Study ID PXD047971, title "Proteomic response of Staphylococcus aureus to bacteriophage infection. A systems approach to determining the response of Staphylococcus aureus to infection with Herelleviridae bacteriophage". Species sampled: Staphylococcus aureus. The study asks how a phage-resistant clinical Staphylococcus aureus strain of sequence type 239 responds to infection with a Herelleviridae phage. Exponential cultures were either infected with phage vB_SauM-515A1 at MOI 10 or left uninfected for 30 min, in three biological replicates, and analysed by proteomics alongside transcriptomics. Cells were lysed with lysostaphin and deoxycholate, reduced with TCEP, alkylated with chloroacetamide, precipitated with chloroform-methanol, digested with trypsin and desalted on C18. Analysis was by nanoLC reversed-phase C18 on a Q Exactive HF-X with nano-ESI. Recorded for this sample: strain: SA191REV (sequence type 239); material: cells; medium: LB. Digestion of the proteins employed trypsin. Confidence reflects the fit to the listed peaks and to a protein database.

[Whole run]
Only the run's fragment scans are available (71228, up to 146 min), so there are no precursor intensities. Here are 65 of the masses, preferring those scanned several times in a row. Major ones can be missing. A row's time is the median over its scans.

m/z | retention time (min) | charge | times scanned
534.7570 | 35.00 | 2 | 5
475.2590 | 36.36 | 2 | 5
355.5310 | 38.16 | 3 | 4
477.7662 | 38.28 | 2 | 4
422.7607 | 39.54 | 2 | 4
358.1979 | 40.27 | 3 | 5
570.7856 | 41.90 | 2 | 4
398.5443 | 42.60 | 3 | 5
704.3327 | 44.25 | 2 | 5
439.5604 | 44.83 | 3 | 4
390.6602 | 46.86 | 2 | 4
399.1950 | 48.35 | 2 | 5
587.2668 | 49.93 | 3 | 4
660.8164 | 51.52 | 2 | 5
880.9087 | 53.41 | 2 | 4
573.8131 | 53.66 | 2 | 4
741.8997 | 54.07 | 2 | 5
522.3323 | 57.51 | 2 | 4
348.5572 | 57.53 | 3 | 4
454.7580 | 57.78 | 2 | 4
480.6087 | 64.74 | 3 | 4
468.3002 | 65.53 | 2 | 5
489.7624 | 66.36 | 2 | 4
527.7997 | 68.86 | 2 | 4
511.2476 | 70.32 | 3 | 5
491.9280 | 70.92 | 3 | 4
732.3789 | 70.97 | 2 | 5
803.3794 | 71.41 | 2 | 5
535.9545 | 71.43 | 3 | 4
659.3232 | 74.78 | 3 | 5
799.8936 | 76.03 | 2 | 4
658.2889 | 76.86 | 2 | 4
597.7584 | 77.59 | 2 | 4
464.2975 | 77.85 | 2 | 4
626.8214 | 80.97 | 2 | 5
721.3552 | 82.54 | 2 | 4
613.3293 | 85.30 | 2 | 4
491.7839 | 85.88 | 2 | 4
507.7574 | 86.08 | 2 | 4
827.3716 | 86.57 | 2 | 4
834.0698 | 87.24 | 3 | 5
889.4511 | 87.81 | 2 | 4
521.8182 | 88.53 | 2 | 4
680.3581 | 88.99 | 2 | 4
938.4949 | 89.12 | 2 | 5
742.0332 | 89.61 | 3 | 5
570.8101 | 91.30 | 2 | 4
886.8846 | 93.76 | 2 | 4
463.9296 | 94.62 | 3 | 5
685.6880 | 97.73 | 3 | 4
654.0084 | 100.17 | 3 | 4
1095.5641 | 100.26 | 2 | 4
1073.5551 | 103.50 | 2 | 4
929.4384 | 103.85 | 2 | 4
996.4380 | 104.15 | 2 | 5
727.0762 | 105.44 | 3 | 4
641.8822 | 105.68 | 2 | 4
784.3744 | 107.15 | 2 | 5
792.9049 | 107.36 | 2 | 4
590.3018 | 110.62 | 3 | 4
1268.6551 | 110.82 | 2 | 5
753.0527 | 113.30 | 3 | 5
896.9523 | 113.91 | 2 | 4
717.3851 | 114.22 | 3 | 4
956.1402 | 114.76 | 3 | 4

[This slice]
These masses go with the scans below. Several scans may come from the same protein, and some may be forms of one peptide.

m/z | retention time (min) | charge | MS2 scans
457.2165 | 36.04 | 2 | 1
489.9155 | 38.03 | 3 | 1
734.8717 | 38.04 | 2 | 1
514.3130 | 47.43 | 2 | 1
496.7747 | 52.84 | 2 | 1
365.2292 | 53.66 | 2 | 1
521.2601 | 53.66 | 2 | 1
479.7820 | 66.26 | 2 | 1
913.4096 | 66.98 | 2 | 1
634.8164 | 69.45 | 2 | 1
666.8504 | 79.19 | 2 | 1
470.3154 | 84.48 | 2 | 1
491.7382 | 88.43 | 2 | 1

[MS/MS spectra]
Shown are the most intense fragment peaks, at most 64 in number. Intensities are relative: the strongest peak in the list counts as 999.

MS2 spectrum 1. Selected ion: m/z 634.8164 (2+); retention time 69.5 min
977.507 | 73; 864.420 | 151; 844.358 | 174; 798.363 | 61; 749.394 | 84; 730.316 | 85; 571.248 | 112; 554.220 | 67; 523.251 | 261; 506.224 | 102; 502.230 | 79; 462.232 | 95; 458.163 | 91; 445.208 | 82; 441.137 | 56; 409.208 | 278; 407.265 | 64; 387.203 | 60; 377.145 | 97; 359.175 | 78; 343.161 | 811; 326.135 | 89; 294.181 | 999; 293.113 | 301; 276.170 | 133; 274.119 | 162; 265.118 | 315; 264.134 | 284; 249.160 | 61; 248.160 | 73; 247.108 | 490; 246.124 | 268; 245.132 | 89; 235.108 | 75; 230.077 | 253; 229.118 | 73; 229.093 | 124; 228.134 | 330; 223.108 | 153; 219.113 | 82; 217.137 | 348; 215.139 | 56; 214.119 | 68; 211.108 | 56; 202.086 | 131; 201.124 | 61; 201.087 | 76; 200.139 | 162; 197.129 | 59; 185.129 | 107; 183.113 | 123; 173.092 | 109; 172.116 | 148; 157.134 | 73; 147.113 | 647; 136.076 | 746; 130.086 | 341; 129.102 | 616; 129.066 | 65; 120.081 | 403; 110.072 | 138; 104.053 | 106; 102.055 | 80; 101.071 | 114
Proposed peptides:
1) QYLDNNNLFK	99%
Protein: Molybdate-binding protein (modA, A0A380DRT4)
Peak identities:
294.181	y2+
343.161	internal LDN
136.076	imm(Y)
147.113	y1+
129.102	y1-H2O+
120.081	imm(F)
130.086	y1-NH3+
264.134	a2+
844.358	b7-H2O+
274.119	b2-H2O+
864.420	y7+
276.170	y2-H2O+
101.071	a1+
506.224	internal YLDN
458.163	internal DNNN
730.316	b6-H2O+
749.394	y6+
502.230	b4-H2O+
977.507	y8+
407.265	y3+
387.203	b3-H2O+

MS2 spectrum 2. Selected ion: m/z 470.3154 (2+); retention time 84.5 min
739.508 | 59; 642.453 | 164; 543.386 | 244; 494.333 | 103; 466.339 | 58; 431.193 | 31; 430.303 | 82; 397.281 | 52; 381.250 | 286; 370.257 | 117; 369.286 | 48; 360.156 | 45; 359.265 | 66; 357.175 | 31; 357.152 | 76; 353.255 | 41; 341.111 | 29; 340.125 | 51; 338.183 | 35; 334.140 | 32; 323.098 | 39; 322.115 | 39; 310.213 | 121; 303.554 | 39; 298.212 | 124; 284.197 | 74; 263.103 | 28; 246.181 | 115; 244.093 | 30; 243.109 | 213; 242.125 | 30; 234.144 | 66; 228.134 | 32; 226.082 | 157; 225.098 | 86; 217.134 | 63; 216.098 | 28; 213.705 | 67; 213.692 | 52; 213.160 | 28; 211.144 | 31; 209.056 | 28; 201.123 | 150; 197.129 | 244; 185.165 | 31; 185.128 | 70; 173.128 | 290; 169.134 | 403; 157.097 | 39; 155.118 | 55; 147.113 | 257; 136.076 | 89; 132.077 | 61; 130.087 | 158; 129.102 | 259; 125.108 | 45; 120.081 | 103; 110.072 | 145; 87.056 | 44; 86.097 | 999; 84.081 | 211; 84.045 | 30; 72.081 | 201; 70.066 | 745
Proposed peptides:
1) LSPVLALVK	99%
Protein: Aldehyde-alcohol dehydrogenase (CV021_03910, A0A6B5F4X1)
Peak identities:
86.097	imm(L/I)
70.066	imm(P)
169.134	internal PV-CO
173.128	a2+
381.250	internal PVLA
129.102	y1-H2O+
147.113	y1+
197.129	internal PV
543.386	y5+
84.081	imm(K-NH3)
72.081	imm(V)
642.453	y6+
130.087	y1-NH3+
201.123	b2+
298.212	internal LAL
310.213	internal PVL
370.257	y7++
246.181	y2+
494.333	internal PVLAL
430.303	y4+
284.197	internal VLA
185.128	internal LA
359.265	y3+
739.508	y7+
397.281	internal VLAL
185.165	internal VL-CO
213.160	internal VL

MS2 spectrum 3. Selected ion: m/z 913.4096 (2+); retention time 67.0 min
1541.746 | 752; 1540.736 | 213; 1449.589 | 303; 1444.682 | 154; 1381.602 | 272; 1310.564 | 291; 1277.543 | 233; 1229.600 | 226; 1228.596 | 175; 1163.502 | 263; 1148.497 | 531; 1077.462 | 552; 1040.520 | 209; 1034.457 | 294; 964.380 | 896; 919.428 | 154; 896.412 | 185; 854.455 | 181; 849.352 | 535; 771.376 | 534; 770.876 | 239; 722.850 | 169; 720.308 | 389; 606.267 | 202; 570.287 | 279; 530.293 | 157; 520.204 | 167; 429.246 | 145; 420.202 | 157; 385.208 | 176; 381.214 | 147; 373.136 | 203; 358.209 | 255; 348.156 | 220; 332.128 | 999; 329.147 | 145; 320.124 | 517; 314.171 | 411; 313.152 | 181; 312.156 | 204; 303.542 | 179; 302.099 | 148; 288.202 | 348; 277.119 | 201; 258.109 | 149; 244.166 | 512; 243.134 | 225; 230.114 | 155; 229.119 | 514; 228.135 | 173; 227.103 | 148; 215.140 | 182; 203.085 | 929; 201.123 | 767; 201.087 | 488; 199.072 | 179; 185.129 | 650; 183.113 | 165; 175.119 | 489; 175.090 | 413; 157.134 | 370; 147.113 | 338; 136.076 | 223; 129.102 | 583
Proposed peptides:
1) MAELAFEDQC(cam)TTANPK	99%
Protein: Aldehyde-alcohol dehydrogenase (CV021_03910, A0A6B5F4X1)
Peak identities:
332.128	b3+
203.085	b2+
129.102	y1-H2O+
244.166	y2+
175.090	a2+
314.171	internal AEL
147.113	y1+
1034.457	y9+
1310.564	y11+
1381.602	y12+
1163.502	y10+
358.209	y3+
348.156	internal AFE
373.136	internal EDQ
385.208	internal AELA
520.204	internal FEDQ
530.293	y5+
919.428	y8+
429.246	y4+

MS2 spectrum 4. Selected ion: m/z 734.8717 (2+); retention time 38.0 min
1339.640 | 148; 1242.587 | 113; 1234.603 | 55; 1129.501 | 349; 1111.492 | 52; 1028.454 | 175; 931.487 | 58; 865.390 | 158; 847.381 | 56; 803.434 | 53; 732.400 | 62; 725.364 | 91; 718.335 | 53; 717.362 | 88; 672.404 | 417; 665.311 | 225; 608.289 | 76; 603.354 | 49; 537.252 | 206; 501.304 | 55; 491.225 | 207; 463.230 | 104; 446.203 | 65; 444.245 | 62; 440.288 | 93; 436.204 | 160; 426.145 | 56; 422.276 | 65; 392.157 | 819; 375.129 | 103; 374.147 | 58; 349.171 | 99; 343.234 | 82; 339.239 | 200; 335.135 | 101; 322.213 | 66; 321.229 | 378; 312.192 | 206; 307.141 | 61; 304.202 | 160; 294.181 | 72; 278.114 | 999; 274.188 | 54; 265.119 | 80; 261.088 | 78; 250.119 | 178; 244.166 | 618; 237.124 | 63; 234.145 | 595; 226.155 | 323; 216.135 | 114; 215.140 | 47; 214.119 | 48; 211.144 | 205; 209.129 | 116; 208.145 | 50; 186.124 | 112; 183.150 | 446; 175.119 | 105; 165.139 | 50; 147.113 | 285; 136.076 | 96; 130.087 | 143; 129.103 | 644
Proposed peptides:
1) KPITYEAGATSDSK via the M+1 peak	99%
Protein: Molybdate-binding protein (modA, A0A380DRT4)
Peak identities:
129.103	y1-H2O+
234.145	y2+
183.150	internal PI-CO
321.229	b3-H2O+
1129.501	y11+
226.155	b2+
147.113	y1+
665.311	y7+
312.192	internal PIT
537.252	y5+
211.144	internal PI
339.239	b3+
1028.454	y10+
436.204	y4+
865.390	y9+
1339.640	y13+
130.087	y1-NH3+
209.129	b2-NH3+
216.135	y2-H2O+
1242.587	y12+
349.171	y3+
136.076	imm(Y)
440.288	b4+
725.364	precursor-H2O++
265.119	internal TY
608.289	y6+
294.181	internal PIT-H2O
322.213	b3-NH3+
422.276	b4-H2O+
237.124	internal TY-CO
732.400	b6+
931.487	b9+
847.381	y9-H2O+
1234.603	b12+
718.335	y8-H2O+
803.434	b7+
1111.492	y11-H2O+
208.145	b2-H2O+
603.354	b5+
215.140	internal IT

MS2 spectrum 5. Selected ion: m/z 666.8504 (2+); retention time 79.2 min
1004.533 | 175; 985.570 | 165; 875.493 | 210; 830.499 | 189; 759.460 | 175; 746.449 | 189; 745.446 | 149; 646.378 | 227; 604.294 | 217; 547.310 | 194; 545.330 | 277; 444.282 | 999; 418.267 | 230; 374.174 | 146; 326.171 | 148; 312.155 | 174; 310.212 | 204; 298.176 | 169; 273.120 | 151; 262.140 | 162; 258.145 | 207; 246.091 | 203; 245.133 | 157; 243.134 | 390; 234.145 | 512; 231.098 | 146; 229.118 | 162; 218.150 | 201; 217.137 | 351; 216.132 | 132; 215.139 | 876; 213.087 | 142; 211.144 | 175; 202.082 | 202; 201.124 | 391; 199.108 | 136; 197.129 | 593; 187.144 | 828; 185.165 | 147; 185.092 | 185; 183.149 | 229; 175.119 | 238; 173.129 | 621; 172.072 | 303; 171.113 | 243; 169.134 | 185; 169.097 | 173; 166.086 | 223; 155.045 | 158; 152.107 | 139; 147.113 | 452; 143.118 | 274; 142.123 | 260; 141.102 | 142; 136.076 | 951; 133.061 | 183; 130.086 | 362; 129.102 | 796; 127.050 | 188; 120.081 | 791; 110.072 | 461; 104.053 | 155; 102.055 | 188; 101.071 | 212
Proposed peptides:
1) GNTTEALVESLAK	90%
Protein: Aldehyde-alcohol dehydrogenase (CV021_03910, A0A6B5F4X1)
Peak identities:
129.102	y1-H2O+
147.113	y1+
201.124	y2-NH3+
130.086	y1-NH3+
172.072	b2+
418.267	y4+
646.378	y6+
218.150	y2+
547.310	y5+
830.499	y8+
102.055	imm(E)
759.460	y7+
155.045	b2-NH3+
273.120	b3+

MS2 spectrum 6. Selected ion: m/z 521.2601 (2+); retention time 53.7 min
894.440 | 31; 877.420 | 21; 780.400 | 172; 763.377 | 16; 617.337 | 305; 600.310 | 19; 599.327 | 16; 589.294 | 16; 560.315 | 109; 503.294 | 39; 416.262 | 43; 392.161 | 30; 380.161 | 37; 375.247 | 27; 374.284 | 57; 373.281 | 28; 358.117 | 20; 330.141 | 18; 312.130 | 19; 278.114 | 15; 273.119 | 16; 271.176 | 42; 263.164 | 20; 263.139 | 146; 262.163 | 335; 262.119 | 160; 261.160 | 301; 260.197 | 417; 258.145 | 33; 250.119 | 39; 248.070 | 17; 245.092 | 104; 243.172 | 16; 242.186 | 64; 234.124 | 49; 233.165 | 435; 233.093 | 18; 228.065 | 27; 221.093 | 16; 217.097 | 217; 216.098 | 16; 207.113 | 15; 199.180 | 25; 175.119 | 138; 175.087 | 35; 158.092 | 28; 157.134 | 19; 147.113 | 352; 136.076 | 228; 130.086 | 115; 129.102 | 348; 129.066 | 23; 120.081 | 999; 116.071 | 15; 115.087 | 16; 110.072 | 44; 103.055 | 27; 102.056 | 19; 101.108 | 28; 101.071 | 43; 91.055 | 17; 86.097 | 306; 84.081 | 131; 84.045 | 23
Proposed peptides:
1) FNYGGSGALR	99%
Protein: Molybdate-binding protein (modA, A0A380DRT4)
Peak identities:
120.081	imm(F)
86.097	imm(L/I)
617.337	y7+
136.076	imm(Y)
780.400	y8+
262.119	b2+
175.119	y1+
560.315	y6+
245.092	b2-NH3+
234.124	a2+
416.262	y4+
101.071	internal GA-CO
271.176	y2-NH3+
250.119	internal NY-CO
503.294	y5+
894.440	y9+
158.092	y1-NH3+
129.066	internal GA
877.420	y9-NH3+
600.310	y7-NH3+
221.093	internal YG
599.327	y7-H2O+
273.119	internal GSGA
763.377	y8-NH3+
216.098	internal SGA
278.114	internal NY

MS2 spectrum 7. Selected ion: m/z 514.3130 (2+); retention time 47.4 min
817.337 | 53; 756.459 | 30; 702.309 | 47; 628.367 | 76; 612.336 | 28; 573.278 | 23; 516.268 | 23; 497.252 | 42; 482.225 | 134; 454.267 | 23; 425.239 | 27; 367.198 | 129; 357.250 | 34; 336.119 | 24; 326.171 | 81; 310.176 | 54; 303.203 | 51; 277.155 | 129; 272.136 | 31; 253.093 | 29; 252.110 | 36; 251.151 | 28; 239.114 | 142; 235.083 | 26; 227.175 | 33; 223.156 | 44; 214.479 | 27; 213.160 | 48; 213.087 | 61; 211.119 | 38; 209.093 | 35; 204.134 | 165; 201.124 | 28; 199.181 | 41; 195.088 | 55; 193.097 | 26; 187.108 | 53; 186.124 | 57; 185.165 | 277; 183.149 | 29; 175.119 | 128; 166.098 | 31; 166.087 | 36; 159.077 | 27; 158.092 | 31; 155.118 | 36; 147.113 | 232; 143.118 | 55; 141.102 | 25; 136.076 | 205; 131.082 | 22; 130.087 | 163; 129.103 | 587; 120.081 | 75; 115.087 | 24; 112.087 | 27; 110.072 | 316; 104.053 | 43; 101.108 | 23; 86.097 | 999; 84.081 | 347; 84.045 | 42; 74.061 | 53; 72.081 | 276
Proposed peptides:
1) TGIKPDIVGK	99%
Protein: Aldehyde-alcohol dehydrogenase (CV021_03910, A0A6B5F4X1)
Peak identities:
86.097	imm(L/I)
129.103	y1-H2O+
84.081	imm(K-NH3)
72.081	imm(V)
147.113	y1+
204.134	y2+
130.087	y1-NH3+
326.171	internal PDI
628.367	y6+
186.124	y2-H2O+
187.108	y2-NH3+
74.061	a1+
303.203	y3+
756.459	y7+
612.336	b6+
425.239	internal PDIV
159.077	b2+
454.267	internal IKPD
101.108	imm(K)
131.082	a2+

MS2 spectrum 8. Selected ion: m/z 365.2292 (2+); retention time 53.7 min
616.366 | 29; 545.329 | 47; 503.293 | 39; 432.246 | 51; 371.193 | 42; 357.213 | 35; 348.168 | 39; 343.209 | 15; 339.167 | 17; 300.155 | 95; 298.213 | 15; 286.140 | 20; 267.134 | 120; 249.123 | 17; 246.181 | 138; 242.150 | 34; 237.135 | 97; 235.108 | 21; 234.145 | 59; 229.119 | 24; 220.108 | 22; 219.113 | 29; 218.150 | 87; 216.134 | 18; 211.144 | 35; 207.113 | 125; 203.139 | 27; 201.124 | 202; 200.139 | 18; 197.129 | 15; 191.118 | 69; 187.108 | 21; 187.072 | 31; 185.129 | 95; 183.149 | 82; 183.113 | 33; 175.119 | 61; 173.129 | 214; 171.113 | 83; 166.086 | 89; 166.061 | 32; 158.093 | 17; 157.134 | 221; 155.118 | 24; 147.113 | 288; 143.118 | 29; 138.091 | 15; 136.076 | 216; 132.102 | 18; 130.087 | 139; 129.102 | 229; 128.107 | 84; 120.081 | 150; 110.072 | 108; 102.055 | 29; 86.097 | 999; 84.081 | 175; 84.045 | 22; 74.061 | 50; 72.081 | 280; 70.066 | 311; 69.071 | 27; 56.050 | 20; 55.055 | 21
Proposed peptides:
1) LALGEVK	50%
2) IALGEVK	50%
The I/L forms fit the peaks equally well.
Protein: Molybdate-binding protein (modA, A0A380DRT4)
Peak identities for the leading candidate:
86.097	imm(L/I)
147.113	y1+
72.081	imm(V)
129.102	y1-H2O+
157.134	a2+
201.124	internal EV-CO
84.081	imm(K-NH3)
130.087	y1-NH3+
246.181	y2+
185.129	b2+
300.155	internal LGE
171.113	internal LG
432.246	y4+
545.329	y5+
371.193	internal ALGE
357.213	y3-H2O+
242.150	internal ALG
187.072	internal GE
143.118	internal LG-CO
102.055	imm(E)
616.366	y6+
229.119	internal EV
84.045	imm(E-H2O)
286.140	internal GEV
298.213	b3+

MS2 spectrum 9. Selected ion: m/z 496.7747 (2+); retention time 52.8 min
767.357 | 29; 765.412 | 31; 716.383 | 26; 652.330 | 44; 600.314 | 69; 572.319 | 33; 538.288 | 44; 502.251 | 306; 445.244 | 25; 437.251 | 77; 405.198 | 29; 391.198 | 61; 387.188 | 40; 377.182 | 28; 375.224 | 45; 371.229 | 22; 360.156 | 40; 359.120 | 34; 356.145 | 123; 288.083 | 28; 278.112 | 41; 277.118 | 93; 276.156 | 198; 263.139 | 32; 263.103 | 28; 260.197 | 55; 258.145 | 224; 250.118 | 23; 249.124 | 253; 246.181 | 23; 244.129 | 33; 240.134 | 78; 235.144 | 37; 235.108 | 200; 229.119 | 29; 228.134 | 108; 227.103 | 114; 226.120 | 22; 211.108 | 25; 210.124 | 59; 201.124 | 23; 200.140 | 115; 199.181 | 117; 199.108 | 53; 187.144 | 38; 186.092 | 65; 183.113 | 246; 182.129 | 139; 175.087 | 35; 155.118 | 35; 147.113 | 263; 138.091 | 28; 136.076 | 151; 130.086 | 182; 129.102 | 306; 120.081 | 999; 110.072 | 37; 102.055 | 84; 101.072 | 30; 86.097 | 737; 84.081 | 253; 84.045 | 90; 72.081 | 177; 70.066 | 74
Proposed peptides:
1) QVLNYVEK	99%
Protein: Molybdate-binding protein (modA, A0A380DRT4)
Peak identities:
86.097	imm(L/I)
129.102	y1-H2O+
147.113	y1+
84.081	imm(K-NH3)
258.145	y2-H2O+
276.156	y2+
130.086	y1-NH3+
72.081	imm(V)
136.076	imm(Y)
200.140	a2+
228.134	b2+
84.045	imm(E-H2O)
102.055	imm(E)
437.251	b4-H2O+
600.314	b5-H2O+
391.198	internal LNY
210.124	b2-H2O+
375.224	y3+
652.330	y5+
538.288	y4+
765.412	y6+
101.072	a1+
377.182	internal NYV
211.108	b2-NH3+

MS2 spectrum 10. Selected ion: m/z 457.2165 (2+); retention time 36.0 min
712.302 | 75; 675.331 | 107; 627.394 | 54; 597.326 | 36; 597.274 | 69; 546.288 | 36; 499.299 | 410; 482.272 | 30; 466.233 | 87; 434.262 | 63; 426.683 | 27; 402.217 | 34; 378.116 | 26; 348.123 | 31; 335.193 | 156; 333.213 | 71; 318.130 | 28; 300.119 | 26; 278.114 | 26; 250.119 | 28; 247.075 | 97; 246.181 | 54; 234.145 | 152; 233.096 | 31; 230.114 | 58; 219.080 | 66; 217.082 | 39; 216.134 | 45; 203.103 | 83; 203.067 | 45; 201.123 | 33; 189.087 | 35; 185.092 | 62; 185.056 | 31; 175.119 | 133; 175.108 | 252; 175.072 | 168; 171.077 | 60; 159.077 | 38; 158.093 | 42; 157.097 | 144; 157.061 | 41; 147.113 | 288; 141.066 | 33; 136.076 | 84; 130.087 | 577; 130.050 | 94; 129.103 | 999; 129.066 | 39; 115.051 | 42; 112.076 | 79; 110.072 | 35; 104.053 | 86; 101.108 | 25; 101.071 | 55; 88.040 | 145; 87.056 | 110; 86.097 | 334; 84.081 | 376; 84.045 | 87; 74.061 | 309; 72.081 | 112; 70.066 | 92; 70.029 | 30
Proposed peptides:
1) DSNYTSVK	95%
Protein: Molybdate-binding protein (modA, A0A380DRT4)
Peak identities:
129.103	y1-H2O+
130.087	y1-NH3+
84.081	imm(K-NH3)
74.061	imm(T)
147.113	y1+
175.072	a2+
88.040	a1+
72.081	imm(V)
87.056	imm(N)
136.076	imm(Y)
333.213	y3+
434.262	y4+
246.181	y2+
203.067	b2+
597.326	y5+
185.056	b2-H2O+
101.108	imm(K)
Probably mixed in: TTDMMTSK, charge 2, m/z 457.70; its peaks: b2+ 203.103, y2+ 234.145, b3+ 318.130, y3+ 335.193, y4+ 466.233, y5+ 597.274, y6+ 712.302

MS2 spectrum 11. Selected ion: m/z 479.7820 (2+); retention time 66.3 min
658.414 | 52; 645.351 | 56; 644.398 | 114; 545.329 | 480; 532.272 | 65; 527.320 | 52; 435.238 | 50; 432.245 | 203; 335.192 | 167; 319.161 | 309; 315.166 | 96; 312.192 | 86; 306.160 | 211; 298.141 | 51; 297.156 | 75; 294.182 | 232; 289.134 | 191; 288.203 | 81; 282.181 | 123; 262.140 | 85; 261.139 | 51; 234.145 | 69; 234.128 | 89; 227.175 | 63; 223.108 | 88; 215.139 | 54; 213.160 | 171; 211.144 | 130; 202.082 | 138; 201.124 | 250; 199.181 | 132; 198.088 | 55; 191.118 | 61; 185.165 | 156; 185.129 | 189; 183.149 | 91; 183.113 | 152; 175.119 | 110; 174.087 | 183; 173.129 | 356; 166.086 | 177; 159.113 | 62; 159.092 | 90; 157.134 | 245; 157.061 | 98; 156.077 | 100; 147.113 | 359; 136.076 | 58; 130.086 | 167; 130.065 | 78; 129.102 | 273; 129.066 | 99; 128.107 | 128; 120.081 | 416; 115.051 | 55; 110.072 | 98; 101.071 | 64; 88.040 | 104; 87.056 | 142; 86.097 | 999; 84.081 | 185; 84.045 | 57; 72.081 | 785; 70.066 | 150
Proposed peptides:
1) NSLVLIGDK	99%
Protein: Molybdate-binding protein (modA, A0A380DRT4)
Peak identities:
86.097	imm(L/I)
72.081	imm(V)
545.329	y5+
147.113	y1+
173.129	internal SL-CO
319.161	y3+
129.102	y1-H2O+
201.124	internal SL
432.245	y4+
84.081	imm(K-NH3)
174.087	a2+
213.160	internal LV
130.086	y1-NH3+
185.165	internal LV-CO
183.113	internal SL-H2O
87.056	a1+
202.082	b2+
199.181	internal LI-CO
644.398	y6+
88.040	imm(D)
315.166	b3+
262.140	y2+
297.156	b3-H2O+
227.175	internal LI
527.320	b5+
298.141	b3-NH3+

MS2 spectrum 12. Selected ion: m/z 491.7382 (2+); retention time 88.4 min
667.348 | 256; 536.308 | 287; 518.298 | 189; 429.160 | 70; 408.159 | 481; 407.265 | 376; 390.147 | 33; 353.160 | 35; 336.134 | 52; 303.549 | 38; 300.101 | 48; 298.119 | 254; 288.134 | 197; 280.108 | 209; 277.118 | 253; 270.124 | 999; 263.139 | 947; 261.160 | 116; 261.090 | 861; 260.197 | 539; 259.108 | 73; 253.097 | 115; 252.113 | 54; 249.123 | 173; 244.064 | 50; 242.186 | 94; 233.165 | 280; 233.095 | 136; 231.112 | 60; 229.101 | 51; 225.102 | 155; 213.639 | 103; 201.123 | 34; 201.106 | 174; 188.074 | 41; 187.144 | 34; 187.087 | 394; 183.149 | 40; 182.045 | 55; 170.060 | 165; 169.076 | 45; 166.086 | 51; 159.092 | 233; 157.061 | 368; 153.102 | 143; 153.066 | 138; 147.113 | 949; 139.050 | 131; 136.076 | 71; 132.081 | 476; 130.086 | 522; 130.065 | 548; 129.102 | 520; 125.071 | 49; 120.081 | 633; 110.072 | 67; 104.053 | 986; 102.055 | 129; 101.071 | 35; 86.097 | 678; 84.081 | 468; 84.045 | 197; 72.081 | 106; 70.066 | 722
Proposed peptides:
1) EWMEFLK	99%
Protein: Molybdate-binding protein (modA, A0A380DRT4)
Peak identities:
104.053	imm(M)
147.113	y1+
86.097	imm(L/I)
120.081	imm(F)
260.197	y2+
130.086	y1-NH3+
129.102	y1-H2O+
408.159	internal MEF
84.081	imm(K-NH3)
407.265	y3+
536.308	y4+
667.348	y5+
298.119	b2-H2O+
159.092	imm(W)
288.134	a2+
84.045	imm(E-H2O)
518.298	y4-H2O+
102.055	a1+
242.186	y2-H2O+
429.160	b3-H2O+
390.147	internal MEF-H2O

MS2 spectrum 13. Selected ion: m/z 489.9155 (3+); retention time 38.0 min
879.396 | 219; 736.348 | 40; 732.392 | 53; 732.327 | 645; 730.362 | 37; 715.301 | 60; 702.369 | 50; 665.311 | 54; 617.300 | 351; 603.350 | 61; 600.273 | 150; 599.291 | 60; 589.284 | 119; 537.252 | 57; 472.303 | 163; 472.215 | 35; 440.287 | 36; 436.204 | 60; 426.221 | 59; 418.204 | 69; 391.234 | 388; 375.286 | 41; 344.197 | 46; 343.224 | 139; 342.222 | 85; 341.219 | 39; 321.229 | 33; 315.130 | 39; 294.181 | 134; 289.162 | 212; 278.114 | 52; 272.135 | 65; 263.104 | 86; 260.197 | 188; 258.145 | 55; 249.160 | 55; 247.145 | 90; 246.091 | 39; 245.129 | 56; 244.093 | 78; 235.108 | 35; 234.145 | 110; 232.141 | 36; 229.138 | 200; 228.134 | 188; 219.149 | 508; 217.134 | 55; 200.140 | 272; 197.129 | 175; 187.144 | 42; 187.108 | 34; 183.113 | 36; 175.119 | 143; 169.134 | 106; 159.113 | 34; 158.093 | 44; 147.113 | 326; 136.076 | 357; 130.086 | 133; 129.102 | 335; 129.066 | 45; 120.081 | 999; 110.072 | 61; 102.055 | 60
Proposed peptides:
1) KPITYEAGATSDSK	99%
Protein: Molybdate-binding protein (modA, A0A380DRT4)
Peak identities:
136.076	imm(Y)
129.102	y1-H2O+
147.113	y1+
130.086	y1-NH3+
234.145	y2+
603.350	b5+
102.055	imm(E)
436.204	y4+
537.252	y5+
665.311	y7+
732.392	b6+
736.348	y8+
440.287	b4+
321.229	b3-H2O+
Probably mixed in: VFDQAENR, charge 2, m/z 489.74; its peaks: y1+ 175.119, b2+ 247.145, y2+ 289.162, y3+ 418.204, y5+ 617.300, y6+ 732.327, y7+ 879.396

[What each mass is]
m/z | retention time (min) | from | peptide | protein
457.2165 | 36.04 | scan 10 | DSNYTSVK | modA
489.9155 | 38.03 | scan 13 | KPITYEAGATSDSK | modA
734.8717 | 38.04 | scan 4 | KPITYEAGATSDSK via the M+1 peak | modA
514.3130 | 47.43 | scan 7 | TGIKPDIVGK | Aldehyde-alcohol dehydrogenase (A0A6B5F4X1)
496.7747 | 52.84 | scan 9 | QVLNYVEK | modA
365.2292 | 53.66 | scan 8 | LALGEVK (I or L uncertain) | modA
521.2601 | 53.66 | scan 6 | FNYGGSGALR | modA
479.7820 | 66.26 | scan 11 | NSLVLIGDK | modA
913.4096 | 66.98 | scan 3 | MAELAFEDQC(cam)TTANPK | Aldehyde-alcohol dehydrogenase (A0A6B5F4X1)
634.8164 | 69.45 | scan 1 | QYLDNNNLFK | modA
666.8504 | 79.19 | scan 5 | GNTTEALVESLAK | Aldehyde-alcohol dehydrogenase (A0A6B5F4X1)
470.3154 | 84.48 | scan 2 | LSPVLALVK | Aldehyde-alcohol dehydrogenase (A0A6B5F4X1)
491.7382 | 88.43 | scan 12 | EWMEFLK | modA

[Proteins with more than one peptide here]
- Scans 1, 4, 6, 8, 9, 10, 11, 12 and 13: 8 peptides of Molybdate-binding protein (modA, A0A380DRT4). These scans cover residues 87-96, 134-150, 158-164, 174-183, 197-204, 237-250 and 254-260 of its 275 residues.
- Scans 2, 3, 5 and 7: 4 peptides of Aldehyde-alcohol dehydrogenase (CV021_03910, A0A6B5F4X1). These scans cover residues 304-313, 351-359, 791-803 and 835-850 of its 869 residues.